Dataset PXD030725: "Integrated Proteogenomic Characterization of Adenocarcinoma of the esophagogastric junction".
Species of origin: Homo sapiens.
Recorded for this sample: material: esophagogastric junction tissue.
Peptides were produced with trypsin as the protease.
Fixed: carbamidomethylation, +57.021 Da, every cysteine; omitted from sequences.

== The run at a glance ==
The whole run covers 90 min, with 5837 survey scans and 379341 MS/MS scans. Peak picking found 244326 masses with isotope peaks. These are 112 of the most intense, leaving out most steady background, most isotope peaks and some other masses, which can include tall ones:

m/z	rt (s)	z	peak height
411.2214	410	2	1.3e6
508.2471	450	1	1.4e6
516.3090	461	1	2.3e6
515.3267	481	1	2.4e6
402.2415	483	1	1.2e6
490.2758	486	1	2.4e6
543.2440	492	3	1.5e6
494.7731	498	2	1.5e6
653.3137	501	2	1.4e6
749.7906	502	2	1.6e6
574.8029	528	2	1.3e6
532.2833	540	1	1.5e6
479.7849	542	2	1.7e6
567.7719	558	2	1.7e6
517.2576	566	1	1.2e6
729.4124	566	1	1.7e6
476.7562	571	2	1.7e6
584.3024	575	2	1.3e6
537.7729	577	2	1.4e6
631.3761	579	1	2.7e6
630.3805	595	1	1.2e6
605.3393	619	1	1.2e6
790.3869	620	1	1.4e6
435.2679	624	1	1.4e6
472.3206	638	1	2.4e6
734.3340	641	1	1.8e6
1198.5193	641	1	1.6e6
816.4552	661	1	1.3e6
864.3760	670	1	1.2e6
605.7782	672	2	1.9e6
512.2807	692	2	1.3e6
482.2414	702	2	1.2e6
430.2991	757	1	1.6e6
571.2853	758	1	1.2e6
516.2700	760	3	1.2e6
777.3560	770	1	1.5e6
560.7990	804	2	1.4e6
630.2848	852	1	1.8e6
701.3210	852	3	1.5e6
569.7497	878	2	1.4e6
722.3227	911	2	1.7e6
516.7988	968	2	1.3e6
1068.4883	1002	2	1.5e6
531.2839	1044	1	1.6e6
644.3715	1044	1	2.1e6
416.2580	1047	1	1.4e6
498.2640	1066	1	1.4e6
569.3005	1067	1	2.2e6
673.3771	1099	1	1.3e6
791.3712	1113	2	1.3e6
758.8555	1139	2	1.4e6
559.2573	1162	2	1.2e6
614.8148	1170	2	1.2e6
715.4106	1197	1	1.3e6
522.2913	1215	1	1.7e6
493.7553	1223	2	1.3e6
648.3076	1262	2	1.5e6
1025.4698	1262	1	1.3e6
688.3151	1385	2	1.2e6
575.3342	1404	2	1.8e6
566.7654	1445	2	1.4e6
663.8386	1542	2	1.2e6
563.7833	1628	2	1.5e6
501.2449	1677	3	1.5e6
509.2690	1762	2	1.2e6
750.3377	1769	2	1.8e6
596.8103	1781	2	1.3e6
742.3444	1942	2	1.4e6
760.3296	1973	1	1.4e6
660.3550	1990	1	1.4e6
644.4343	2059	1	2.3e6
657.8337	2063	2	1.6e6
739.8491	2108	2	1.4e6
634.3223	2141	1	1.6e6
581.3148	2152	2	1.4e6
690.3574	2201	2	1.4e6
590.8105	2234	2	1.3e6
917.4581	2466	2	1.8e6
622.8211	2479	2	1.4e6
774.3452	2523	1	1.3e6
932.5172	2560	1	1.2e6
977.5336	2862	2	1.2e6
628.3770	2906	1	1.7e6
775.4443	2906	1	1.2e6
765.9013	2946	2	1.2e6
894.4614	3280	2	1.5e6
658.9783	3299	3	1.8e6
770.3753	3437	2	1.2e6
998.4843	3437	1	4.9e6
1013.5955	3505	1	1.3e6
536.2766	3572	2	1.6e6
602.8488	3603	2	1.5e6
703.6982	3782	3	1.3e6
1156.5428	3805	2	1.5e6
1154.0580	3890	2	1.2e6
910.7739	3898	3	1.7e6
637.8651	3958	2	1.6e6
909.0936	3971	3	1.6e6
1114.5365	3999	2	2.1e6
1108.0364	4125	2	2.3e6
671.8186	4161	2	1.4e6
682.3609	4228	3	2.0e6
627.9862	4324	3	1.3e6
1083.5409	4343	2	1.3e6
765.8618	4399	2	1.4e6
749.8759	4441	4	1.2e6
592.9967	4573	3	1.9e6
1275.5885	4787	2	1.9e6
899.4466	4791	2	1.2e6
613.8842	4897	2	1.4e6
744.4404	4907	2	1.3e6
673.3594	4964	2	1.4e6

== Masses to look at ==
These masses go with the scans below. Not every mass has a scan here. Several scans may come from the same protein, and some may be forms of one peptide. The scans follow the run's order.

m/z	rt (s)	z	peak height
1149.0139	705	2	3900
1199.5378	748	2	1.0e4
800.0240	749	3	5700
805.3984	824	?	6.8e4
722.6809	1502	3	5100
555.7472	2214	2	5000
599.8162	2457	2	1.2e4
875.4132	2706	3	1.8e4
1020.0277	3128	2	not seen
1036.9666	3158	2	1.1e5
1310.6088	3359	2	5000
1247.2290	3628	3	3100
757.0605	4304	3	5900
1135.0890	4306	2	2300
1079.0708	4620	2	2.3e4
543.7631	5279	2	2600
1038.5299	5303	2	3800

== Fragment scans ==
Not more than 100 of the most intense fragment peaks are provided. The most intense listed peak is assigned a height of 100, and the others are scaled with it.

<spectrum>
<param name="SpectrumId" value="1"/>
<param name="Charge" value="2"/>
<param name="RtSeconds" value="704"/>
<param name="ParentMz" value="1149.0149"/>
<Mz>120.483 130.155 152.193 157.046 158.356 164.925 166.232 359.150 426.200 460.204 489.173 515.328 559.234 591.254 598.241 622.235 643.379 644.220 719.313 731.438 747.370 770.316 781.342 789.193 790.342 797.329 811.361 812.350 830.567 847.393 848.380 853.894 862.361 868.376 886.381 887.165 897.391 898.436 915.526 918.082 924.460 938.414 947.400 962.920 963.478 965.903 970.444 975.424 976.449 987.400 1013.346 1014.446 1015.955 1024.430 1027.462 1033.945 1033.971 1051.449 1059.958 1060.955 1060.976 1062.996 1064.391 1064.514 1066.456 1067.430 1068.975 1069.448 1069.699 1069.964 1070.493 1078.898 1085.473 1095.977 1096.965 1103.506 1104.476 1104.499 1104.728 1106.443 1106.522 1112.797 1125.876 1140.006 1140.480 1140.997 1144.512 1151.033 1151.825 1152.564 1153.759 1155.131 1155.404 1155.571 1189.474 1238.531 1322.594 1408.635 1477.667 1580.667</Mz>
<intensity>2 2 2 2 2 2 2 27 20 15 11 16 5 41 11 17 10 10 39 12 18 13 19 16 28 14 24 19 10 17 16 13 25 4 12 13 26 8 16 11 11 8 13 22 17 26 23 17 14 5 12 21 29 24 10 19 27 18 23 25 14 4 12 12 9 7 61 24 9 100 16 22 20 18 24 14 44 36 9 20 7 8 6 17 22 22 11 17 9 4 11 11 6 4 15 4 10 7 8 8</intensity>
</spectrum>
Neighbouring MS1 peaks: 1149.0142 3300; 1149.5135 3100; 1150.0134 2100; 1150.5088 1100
Interpretation: AACEQLHQQQQQQQEETAAA
Assignment confidence: 0.45
From: Transcriptional activator protein Pur-alpha (PURA, Q00577), if the peptide is right
Peak annotations: 591.25 y(6) | 719.31 y(7) | 847.39 y(8) | 975.42 y(9) | 1103.51 y(10) | 938.41 b(8) | 1066.46 b(9) | 1322.59 b(11) | 853.89 b(14)++ | 1068.98 b(18)++ | 1104.50 b(19)++ | 1085.47 y(10)-H2O | 1069.45 y(18)-NH3++ | 781.34 b(13)-NH3++ | 1024.43 b(17)-H2O++ | 1059.96 b(18)-H2O++ | 1095.98 b(19)-NH3++ | 1140.01 p-H2O++ | 1140.48 p-NH3++

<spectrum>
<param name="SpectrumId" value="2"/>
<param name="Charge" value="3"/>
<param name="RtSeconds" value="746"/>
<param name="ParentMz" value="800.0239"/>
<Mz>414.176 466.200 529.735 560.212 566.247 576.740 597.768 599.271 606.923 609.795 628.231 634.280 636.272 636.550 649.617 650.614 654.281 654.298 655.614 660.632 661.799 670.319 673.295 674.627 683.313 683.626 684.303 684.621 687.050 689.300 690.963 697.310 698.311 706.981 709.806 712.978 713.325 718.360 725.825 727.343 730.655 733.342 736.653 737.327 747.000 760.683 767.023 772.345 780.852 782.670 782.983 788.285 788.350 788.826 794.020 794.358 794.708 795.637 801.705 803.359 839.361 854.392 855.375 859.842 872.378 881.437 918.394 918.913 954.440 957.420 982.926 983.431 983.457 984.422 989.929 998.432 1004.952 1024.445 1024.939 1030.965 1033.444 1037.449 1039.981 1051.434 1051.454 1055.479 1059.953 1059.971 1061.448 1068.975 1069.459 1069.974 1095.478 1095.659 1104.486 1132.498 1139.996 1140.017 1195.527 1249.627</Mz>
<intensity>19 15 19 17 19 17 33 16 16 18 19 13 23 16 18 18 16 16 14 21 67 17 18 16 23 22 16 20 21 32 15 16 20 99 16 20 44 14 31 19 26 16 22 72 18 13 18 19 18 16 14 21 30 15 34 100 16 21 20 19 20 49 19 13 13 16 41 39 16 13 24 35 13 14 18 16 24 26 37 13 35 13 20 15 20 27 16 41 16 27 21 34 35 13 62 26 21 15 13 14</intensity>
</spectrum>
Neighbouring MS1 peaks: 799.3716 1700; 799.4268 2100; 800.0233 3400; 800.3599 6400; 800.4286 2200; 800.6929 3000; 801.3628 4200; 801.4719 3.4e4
Interpretation: AACEQLHQQQQQQQEETAAAT
Assignment confidence: 0.99
From: Transcriptional activator protein Pur-alpha (PURA, Q00577)
Peak annotations: 560.21 b(5) | 673.30 b(6) | 597.77 b(10)++ | 661.80 b(11)++ | 725.83 b(12)++ | 982.93 b(16)++ | 1033.44 b(17)++ | 1068.98 b(18)++ | 1104.49 b(19)++ | 854.39 y(15)-H2O++ | 780.85 b(13)-H2O++ | 1024.45 b(17)-H2O++ | 1024.94 b(17)-NH3++ | 1059.97 b(18)-H2O++ | 1095.48 b(19)-H2O++ | 794.02 p-H2O+++ | 983.43 b(16)++ M+1

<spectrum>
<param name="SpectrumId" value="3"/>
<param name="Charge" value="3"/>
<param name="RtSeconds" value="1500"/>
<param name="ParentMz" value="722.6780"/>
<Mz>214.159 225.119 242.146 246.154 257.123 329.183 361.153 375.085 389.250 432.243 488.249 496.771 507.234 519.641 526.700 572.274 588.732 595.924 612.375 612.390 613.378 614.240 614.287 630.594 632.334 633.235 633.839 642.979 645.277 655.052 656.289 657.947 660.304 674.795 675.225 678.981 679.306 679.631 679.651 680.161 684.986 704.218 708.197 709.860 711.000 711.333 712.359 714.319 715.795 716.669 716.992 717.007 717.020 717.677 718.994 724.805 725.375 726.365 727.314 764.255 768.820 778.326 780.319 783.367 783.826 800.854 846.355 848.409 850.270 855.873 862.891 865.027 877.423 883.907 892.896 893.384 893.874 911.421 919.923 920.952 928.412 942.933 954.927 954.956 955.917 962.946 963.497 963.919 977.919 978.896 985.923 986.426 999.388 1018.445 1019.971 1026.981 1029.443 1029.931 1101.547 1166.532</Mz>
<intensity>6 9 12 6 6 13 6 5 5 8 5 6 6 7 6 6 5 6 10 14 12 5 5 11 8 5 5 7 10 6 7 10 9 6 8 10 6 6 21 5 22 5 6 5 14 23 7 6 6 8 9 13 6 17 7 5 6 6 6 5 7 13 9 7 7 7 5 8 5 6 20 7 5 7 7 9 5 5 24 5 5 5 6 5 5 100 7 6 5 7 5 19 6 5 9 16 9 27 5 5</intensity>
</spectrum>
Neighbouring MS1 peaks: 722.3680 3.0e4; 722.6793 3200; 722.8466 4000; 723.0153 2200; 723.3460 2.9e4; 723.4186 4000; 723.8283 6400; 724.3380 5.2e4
Interpretation: LQSICDGERDENHPNLIR
Assignment confidence: 0.99
From: Glycolipid transfer protein (GLTP, Q9NZD2)
Peak annotations: 612.39 y(5) | 432.24 y(7)++ | 496.77 y(8)++ | 632.33 y(10)++ | 725.38 y(12)++ | 862.89 y(14)++ | 962.95 y(16)++ | 1026.98 y(17)++ | 684.99 y(17)+++ | 242.15 b(2) | 329.18 b(3) | 488.25 y(8)-NH3++ | 225.12 b(2)-NH3 | 768.82 b(13)-H2O++ | 214.16 a(2) | 716.67 p-H2O+++ | 717.01 p-NH3+++ | 361.15 int SIC

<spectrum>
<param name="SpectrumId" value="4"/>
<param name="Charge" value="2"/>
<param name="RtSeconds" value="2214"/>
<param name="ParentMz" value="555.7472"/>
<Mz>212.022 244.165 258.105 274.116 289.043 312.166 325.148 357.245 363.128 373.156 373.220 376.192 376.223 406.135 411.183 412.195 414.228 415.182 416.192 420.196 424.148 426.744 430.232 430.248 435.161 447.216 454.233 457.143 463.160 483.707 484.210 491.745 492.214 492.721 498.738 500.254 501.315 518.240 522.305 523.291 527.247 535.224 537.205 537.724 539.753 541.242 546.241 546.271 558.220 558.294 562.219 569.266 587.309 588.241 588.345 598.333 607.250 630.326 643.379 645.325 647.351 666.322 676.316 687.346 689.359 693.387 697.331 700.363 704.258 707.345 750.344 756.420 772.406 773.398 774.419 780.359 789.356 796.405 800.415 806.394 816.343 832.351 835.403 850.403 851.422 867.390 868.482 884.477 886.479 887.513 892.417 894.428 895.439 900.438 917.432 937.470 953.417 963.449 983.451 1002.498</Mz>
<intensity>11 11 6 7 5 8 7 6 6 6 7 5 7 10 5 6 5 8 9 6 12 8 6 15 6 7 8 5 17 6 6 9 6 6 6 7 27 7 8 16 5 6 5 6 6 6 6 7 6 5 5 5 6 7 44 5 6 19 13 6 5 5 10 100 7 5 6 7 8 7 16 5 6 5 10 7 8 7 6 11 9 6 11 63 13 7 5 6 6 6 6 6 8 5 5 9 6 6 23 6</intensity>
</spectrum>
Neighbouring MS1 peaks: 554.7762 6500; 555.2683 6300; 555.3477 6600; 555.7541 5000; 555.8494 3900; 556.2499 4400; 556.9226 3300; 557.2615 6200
Interpretation: EMYGAEWPK
Assignment confidence: 0.98
From: Glycolipid transfer protein (GLTP, Q9NZD2)
Peak annotations: 244.17 y(2) | 430.25 y(3) | 630.33 y(5) | 687.35 y(6) | 850.40 y(7) | 424.15 b(3) | 963.45 y(8)-H2O | 406.14 b(3)-H2O | 463.16 b(4)-H2O

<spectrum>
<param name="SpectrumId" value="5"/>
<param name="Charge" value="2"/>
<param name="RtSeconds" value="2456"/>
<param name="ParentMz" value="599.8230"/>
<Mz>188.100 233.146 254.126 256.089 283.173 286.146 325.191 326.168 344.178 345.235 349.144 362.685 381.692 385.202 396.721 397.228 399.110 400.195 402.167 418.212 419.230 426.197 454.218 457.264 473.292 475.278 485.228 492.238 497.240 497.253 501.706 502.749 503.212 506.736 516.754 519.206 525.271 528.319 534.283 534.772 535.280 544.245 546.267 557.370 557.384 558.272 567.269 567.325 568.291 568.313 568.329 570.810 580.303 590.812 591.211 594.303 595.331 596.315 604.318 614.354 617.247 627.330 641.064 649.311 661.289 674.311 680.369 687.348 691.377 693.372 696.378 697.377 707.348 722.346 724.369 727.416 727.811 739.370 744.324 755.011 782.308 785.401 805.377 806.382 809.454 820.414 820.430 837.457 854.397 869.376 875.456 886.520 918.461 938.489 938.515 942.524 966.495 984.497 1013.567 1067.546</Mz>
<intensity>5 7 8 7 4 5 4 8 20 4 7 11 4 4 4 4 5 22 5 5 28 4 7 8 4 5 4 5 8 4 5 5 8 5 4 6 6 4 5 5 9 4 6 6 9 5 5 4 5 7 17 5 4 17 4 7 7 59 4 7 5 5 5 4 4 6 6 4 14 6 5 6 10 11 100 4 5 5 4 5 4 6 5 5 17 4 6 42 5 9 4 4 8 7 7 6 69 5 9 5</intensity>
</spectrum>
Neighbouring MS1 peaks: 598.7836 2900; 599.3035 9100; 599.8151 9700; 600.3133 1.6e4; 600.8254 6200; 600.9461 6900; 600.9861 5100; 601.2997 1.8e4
Interpretation: NREPVQLETL
Assignment confidence: 0.99
From: Small nuclear ribonucleoprotein Sm D1 (SNRPD1, P62314)
Peak annotations: 233.15 y(2) | 475.28 y(4) | 400.20 b(3) | 497.25 b(4) | 596.32 b(5) | 724.37 b(6) | 362.69 b(6)++ | 837.46 b(7) | 419.23 b(7)++ | 966.50 b(8) | 1067.55 b(9) | 534.28 b(9)++ | 344.18 y(3)-H2O | 457.26 y(4)-H2O | 254.13 b(2)-NH3 | 707.35 b(6)-NH3 | 820.43 b(7)-NH3 | 525.27 b(9)-H2O++ | 696.38 a(6) | 590.81 p-H2O++ | 326.17 int EPV

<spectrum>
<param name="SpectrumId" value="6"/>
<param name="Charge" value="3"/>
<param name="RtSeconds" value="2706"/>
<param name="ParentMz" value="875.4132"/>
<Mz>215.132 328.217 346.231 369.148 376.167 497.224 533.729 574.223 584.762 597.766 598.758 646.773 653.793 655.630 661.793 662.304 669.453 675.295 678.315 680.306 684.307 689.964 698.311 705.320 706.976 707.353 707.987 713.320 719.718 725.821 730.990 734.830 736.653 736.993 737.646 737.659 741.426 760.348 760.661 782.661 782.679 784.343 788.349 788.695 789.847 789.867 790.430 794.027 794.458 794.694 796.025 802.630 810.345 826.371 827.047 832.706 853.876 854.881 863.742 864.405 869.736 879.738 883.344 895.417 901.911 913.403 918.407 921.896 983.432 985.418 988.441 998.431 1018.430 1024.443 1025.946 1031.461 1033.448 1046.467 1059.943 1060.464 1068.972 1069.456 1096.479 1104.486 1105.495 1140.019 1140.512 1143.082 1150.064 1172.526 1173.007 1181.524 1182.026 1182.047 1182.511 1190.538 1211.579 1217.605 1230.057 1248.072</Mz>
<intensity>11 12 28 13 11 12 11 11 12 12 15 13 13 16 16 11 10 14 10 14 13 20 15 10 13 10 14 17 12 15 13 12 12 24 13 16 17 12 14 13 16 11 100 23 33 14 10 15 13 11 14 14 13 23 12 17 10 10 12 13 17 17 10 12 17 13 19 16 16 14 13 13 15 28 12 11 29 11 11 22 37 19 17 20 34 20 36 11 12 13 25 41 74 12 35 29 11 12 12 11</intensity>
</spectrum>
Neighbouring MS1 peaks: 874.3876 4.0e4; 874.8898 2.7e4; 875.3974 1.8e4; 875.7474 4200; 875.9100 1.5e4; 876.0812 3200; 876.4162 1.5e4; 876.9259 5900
Relative to scan 2, the neutral mass is about 226.17 Da heavier. Shared peaks include scan 2's b(10)++, b(11)++, b(12)++, b(17)++, b(18)++ and b(19)++.
Interpretation: AACEQLHQQQQQQQEETAAATLL
Assignment confidence: 0.99
From: Transcriptional activator protein Pur-alpha (PURA, Q00577)
Peak annotations: 346.23 y(3) | 810.35 b(7) | 597.77 b(10)++ | 661.79 b(11)++ | 725.82 b(12)++ | 789.87 b(13)++ | 853.88 b(14)++ | 918.41 b(15)++ | 1033.45 b(17)++ | 1068.97 b(18)++ | 1104.49 b(19)++ | 1140.02 b(20)++ | 1190.54 b(21)++ | 328.22 y(3)-H2O | 1024.44 b(17)-H2O++ | 1060.46 b(18)-NH3++ | 1181.52 b(21)-H2O++ | 1182.03 b(21)-NH3++ | 869.74 p-NH3+++ | 1140.51 b(20)++ M+1

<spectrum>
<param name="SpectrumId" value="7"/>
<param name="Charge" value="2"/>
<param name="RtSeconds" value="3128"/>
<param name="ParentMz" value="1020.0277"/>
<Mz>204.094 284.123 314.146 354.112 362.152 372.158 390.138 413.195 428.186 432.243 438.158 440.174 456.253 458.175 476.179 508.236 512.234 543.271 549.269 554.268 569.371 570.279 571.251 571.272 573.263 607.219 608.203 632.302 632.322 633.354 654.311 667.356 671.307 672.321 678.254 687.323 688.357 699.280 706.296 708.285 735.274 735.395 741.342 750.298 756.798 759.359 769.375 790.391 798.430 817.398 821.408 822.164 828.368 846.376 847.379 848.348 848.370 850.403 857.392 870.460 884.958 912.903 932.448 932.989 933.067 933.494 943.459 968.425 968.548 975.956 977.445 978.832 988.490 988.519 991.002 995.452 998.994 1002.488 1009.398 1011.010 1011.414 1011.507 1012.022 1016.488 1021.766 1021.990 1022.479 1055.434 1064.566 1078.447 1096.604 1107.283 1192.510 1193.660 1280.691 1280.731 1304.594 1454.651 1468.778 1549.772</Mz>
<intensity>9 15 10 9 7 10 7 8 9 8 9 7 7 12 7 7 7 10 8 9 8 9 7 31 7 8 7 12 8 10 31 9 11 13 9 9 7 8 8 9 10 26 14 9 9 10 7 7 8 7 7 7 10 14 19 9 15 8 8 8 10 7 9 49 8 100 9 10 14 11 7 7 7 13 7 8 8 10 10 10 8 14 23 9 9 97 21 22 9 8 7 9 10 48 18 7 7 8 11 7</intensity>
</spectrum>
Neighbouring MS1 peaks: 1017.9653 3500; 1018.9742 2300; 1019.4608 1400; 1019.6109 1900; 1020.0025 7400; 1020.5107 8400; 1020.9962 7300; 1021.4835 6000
Interpretation: SSPGEITSSPQGLDNPALLR
Assignment confidence: 0.90
From: Protein DDI1 homolog 2 (DDI2, Q5TDH0)
Peak annotations: 569.37 y(5) | 968.55 y(9) | 1096.60 y(10) | 1193.66 y(11) | 1280.69 y(12) | 1468.78 y(14) | 932.99 y(18)++ | 571.27 b(6) | 672.32 b(7) | 759.36 b(8) | 846.38 b(9) | 440.17 b(5)-H2O | 654.31 b(7)-H2O | 741.34 b(8)-H2O | 828.37 b(9)-H2O | 1011.01 p-H2O++ | 1011.51 p-NH3++ | 284.12 int PGE | 933.49 y(18)++ M+1

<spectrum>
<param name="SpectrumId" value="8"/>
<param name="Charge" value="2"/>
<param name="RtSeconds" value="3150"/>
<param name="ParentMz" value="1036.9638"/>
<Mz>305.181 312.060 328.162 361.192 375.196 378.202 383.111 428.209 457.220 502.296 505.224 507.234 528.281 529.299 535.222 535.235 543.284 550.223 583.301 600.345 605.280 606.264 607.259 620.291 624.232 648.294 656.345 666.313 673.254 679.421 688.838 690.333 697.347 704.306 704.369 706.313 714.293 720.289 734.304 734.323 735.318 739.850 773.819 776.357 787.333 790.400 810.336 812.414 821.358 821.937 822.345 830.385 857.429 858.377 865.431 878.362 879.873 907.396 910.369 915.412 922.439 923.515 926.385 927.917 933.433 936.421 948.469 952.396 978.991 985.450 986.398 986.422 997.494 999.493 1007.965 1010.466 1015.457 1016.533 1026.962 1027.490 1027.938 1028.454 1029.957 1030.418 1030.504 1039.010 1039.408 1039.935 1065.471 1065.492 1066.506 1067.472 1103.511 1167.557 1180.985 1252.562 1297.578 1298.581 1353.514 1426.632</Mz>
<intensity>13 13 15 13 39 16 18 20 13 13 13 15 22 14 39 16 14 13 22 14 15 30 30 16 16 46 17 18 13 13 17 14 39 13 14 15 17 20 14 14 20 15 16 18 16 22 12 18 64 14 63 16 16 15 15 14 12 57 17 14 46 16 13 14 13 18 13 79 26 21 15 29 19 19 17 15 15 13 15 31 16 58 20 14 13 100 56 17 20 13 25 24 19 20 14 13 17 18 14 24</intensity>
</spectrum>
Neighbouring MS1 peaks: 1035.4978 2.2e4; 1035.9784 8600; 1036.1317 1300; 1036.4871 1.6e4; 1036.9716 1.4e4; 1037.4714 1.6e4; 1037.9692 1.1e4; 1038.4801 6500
Interpretation: AFVDSGAQMTIMSQACAER
Assignment confidence: 0.99
From: Protein DDI1 homolog 2 (DDI2, Q5TDH0) (or a close relative)
Peak annotations: 375.20 y(3) | 535.24 y(4) | 606.26 y(5) | 734.32 y(6) | 821.36 y(7) | 952.40 y(8) | 1065.47 y(9) | 1297.58 y(11) | 878.36 y(16)++ | 927.92 y(17)++ | 648.29 b(7) | 776.36 b(8) | 907.40 b(9) | 1252.56 b(12) | 704.31 y(12)-H2O++ | 1103.51 b(11)-H2O | 1028.45 p-NH3++ | 1298.58 y(11) M+1

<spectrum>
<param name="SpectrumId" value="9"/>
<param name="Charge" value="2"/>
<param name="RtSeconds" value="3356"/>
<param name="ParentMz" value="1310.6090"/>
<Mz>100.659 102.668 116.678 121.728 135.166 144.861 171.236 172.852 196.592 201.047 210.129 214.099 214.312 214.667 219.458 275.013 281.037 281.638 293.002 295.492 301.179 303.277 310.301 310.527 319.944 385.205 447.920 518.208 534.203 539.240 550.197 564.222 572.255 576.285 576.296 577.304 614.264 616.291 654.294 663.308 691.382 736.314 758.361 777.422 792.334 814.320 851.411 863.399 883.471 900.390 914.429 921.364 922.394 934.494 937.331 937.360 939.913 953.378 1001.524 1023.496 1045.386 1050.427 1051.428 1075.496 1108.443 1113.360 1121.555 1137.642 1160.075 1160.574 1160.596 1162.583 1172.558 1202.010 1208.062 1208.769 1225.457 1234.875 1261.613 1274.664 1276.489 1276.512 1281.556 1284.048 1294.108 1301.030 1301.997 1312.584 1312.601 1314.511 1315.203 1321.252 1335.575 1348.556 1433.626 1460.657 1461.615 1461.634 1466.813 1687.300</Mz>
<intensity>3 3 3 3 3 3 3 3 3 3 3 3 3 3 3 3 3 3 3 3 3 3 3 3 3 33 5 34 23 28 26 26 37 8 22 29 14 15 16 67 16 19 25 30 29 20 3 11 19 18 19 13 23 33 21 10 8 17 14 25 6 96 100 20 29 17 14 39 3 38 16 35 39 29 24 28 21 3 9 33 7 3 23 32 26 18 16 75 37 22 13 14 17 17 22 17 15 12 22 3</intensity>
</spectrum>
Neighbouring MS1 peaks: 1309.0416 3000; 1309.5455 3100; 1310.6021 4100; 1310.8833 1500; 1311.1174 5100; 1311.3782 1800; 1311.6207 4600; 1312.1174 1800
Interpretation: no reliable match

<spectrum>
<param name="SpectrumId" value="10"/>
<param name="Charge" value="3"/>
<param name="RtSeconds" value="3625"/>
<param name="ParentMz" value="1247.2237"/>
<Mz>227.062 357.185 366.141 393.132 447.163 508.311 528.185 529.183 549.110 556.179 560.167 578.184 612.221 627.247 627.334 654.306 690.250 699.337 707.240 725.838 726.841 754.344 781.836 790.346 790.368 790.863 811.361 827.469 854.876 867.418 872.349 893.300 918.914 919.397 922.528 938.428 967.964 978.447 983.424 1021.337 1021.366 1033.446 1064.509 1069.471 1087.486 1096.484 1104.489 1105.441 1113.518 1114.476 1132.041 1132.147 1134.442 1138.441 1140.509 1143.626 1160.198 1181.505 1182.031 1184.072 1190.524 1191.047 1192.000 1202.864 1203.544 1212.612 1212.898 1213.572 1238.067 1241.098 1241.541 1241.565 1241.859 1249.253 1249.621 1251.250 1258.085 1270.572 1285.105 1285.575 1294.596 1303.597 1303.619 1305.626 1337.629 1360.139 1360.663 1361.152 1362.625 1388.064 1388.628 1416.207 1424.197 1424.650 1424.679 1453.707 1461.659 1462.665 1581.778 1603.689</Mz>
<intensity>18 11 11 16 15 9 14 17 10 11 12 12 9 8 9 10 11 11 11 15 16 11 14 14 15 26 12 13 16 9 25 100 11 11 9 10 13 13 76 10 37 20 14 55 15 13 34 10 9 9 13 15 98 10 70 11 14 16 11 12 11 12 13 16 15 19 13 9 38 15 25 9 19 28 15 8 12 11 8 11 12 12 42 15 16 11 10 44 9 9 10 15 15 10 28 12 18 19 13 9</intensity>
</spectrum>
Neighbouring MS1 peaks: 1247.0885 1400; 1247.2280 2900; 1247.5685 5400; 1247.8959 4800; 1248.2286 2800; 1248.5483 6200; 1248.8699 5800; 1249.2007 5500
Compared with scan 6, the neutral mass is about 1115.43 Da heavier. Recurring here: that scan's b(12)++, b(17)++, b(19)++ and b(21)++. Moved by the same mass: scan 6's y(3) to 1461.66 (y(13) here).
Interpretation: AACEQLHQQQQQQQEETAAATLLLQGEEEGEED
Assignment confidence: 0.90
From: Transcriptional activator protein Pur-alpha (PURA, Q00577)
Peak annotations: 578.18 y(5) | 707.24 y(6) | 893.30 y(8) | 1021.37 y(9) | 1134.44 y(10) | 1461.66 y(13) | 938.43 b(8) | 725.84 b(12)++ | 1033.45 b(17)++ | 1104.49 b(19)++ | 1190.52 b(21)++ | 1303.62 b(23)++ | 1360.14 b(24)++ | 1424.20 b(25)++ | 1181.51 b(21)-H2O++ | 1182.03 b(21)-NH3++ | 1238.07 b(22)-H2O++ | 1294.60 b(23)-H2O++ | 1241.54 p-NH3+++ | 1462.67 y(13) M+1

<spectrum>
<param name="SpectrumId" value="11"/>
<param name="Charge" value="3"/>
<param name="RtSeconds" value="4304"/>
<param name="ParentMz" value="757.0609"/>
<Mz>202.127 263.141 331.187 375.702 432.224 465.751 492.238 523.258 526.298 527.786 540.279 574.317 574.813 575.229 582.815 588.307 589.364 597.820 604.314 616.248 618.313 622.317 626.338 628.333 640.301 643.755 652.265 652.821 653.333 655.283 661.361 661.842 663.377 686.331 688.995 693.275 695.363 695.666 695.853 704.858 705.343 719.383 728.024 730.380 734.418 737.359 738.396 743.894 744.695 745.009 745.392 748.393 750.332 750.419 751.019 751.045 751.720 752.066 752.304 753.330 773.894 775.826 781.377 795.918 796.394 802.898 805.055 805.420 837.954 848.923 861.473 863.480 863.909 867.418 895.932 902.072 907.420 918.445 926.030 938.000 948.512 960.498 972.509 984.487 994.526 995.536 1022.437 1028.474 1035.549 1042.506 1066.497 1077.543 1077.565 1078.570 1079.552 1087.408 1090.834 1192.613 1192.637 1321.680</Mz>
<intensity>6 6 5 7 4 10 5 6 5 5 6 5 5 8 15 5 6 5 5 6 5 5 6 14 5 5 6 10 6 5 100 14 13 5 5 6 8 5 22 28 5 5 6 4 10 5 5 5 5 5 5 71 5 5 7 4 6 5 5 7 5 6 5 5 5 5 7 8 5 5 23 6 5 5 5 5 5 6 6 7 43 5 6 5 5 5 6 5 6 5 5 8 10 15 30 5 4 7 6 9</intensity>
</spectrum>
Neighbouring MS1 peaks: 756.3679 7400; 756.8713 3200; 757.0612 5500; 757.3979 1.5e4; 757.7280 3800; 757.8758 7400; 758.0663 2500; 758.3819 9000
Interpretation: LQELHLSSNGLESLSPEFLR
Assignment confidence: 0.90
From: Leucine-rich alpha-2-glycoprotein (LRG1, P02750)
Peak annotations: 661.36 y(5) | 331.19 y(5)++ | 748.39 y(6) | 861.47 y(7) | 948.51 y(8) | 1077.57 y(9) | 1078.57 y(19)++ | 734.42 b(6) | 1079.55 b(10) | 540.28 b(10)++ | 1192.64 b(11) | 1321.68 b(12) | 704.86 b(13)++ | 730.38 y(6)-H2O | 465.75 y(8)-H2O++ | 604.31 b(5)-NH3 | 588.31 b(11)-NH3++ | 652.82 b(12)-NH3++ | 695.85 b(13)-H2O++ | 795.92 b(15)-H2O++ | 796.39 b(15)-NH3++

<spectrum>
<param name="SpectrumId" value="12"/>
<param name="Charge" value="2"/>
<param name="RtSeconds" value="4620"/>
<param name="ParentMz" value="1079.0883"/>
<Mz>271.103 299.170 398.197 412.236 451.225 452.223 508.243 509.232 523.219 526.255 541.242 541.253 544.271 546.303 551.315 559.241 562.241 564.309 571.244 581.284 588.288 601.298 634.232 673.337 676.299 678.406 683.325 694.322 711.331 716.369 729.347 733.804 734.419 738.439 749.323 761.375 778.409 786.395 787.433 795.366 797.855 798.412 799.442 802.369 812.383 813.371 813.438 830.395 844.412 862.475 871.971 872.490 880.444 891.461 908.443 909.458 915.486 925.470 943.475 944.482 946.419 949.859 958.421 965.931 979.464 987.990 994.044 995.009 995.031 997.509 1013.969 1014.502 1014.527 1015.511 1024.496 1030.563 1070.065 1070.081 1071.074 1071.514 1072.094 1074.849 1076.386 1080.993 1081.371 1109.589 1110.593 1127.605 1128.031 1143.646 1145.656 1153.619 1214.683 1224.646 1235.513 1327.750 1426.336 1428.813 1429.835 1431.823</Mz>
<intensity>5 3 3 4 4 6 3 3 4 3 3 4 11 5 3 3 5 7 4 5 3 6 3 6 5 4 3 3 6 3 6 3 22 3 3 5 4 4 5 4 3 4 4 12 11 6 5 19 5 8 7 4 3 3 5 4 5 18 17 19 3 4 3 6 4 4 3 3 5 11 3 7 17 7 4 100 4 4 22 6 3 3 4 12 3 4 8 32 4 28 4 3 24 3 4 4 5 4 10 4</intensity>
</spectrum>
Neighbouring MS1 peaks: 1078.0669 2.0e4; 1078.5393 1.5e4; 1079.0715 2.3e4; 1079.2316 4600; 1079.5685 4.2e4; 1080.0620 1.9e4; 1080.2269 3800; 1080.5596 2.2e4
Interpretation: GLGSTQGQTIALPAQGLIEFR
Assignment confidence: 0.99
From: Transcriptional activator protein Pur-alpha (PURA, Q00577)
Peak annotations: 451.23 y(3) | 564.31 y(4) | 734.42 y(6) | 862.48 y(7) | 1030.56 y(9) | 1143.65 y(10) | 1214.68 y(11) | 1327.75 y(12) | 1428.81 y(13) | 994.04 y(19)++ | 544.27 b(6) | 601.30 b(7) | 729.35 b(8) | 830.40 b(9) | 943.48 b(10) | 1014.53 b(11) | 1127.61 b(12) | 1224.65 b(13) | 546.30 y(4)-H2O | 915.49 y(8)-H2O | 398.20 b(5)-H2O | 526.26 b(6)-H2O | 711.33 b(8)-H2O | 812.38 b(9)-H2O | 813.37 b(9)-NH3 | 925.47 b(10)-H2O | 997.51 b(11)-NH3 | 1109.59 b(12)-H2O | 1110.59 b(12)-NH3 | 1070.08 p-H2O++ | 299.17 int QGL | 944.48 b(10) M+1

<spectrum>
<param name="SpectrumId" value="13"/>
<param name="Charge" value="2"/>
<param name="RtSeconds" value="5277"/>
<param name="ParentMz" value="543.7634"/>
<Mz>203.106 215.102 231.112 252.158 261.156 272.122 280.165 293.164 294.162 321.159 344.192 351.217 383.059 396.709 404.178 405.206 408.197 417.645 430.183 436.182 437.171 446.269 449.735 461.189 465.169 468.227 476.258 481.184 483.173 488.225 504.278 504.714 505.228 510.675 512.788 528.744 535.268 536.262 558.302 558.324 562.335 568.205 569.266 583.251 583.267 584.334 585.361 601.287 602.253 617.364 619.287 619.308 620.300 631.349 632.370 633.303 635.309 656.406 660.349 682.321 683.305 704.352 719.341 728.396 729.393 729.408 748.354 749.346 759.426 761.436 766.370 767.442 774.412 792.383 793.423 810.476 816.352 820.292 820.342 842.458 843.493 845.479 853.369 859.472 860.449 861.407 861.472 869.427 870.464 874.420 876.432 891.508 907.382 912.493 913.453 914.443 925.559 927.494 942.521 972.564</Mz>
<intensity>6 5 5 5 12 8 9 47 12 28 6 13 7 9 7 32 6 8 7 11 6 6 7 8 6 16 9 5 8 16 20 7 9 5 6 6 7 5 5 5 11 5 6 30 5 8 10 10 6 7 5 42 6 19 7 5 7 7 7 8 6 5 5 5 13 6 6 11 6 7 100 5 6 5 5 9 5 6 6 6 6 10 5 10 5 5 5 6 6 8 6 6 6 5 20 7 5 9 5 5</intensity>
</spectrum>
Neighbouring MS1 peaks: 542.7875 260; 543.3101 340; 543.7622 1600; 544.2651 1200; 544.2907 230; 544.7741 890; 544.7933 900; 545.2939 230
Interpretation: [Delta:H(2)C(2)]-FFFDVGSNK
Assignment confidence: 0.85
From: Transcriptional activator protein Pur-alpha (PURA, Q00577)
Peak annotations: 261.16 y(2) | 405.21 y(4) | 203.11 y(4)++ | 504.28 y(5) | 619.31 y(6) | 766.37 y(7) | 913.45 y(8) | 321.16 b(2) | 468.23 b(3) | 583.25 b(4) | 682.32 b(5) | 601.29 y(6)-H2O | 748.35 y(7)-H2O | 749.35 y(7)-NH3 | 293.16 a(2) | 272.12 int DVG

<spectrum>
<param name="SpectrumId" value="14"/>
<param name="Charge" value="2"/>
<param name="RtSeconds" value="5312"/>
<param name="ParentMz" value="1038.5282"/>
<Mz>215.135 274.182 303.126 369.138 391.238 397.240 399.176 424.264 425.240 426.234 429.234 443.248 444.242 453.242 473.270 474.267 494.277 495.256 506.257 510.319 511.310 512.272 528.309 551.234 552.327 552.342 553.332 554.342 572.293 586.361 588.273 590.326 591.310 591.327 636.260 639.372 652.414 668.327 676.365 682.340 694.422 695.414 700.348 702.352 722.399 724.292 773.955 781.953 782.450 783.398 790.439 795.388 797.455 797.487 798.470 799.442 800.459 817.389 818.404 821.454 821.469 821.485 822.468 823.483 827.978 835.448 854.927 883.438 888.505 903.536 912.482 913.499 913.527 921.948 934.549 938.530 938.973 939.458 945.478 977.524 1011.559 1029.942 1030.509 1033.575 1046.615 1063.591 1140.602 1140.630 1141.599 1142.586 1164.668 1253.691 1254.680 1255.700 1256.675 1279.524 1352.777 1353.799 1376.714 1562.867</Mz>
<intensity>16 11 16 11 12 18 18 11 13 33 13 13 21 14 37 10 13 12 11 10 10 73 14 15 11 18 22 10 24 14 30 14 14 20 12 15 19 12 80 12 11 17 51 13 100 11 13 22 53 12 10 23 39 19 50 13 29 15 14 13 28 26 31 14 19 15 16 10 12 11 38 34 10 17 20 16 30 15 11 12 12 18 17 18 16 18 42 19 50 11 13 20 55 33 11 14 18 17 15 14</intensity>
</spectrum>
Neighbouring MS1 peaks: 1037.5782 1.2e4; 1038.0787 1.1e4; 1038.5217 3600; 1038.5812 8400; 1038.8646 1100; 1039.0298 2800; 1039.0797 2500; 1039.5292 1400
Interpretation: SILEEQPMDMLLGLDMLK
Assignment confidence: 0.70
From: Protein DDI1 homolog 2 (DDI2, Q5TDH0), if the peptide is right
Peak annotations: 391.24 y(3) | 506.26 y(4) | 676.37 y(6) | 1033.58 y(9) | 1376.71 y(12) | 817.39 y(14)++ | 443.25 b(4) | 572.29 b(5) | 700.35 b(6) | 425.24 b(4)-H2O | 682.34 b(6)-H2O

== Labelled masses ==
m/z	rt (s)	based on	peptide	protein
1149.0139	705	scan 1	AACEQLHQQQQQQQEETAAA (only a guess)	PURA, if the peptide is right
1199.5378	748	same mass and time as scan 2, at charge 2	AACEQLHQQQQQQQEETAAAT	PURA
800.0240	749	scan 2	AACEQLHQQQQQQQEETAAAT	PURA
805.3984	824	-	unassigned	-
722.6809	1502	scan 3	LQSICDGERDENHPNLIR	GLTP
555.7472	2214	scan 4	EMYGAEWPK	GLTP
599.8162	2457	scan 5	NREPVQLETL	SNRPD1
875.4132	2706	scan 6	AACEQLHQQQQQQQEETAAATLL	PURA
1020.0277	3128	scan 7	SSPGEITSSPQGLDNPALLR	DDI2
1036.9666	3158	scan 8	AFVDSGAQMTIMSQACAER	DDI2 (or a close relative)
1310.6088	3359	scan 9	unassigned	-
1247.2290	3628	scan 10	AACEQLHQQQQQQQEETAAATLLLQGEEEGEED	PURA
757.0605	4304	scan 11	LQELHLSSNGLESLSPEFLR	LRG1
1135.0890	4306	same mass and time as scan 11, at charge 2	LQELHLSSNGLESLSPEFLR	LRG1
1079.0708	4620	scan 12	GLGSTQGQTIALPAQGLIEFR	PURA
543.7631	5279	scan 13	[Delta:H(2)C(2)]-FFFDVGSNK	PURA
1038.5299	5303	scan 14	SILEEQPMDMLLGLDMLK (uncertain)	DDI2, if the peptide is right

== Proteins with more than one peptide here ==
- Scans 2, 6, 10, 12 and 13: 5 peptides of Transcriptional activator protein Pur-alpha (PURA, Q00577). These scans cover residues 179-199, 231-239 and 290-322 of its 322 residues. Scan 1 may belong here too.
- Scans 3 and 4: 2 peptides of Glycolipid transfer protein (GLTP, Q9NZD2). These scans cover residues 79-87 and 108-125 of its 209 residues.
- Scans 7 and 8: 2 peptides of Protein DDI1 homolog 2 (DDI2, Q5TDH0). These scans cover residues 120-139 and 249-267 of its 399 residues. 1 of the peptides could also come from a close relative. Scan 14 may belong here too.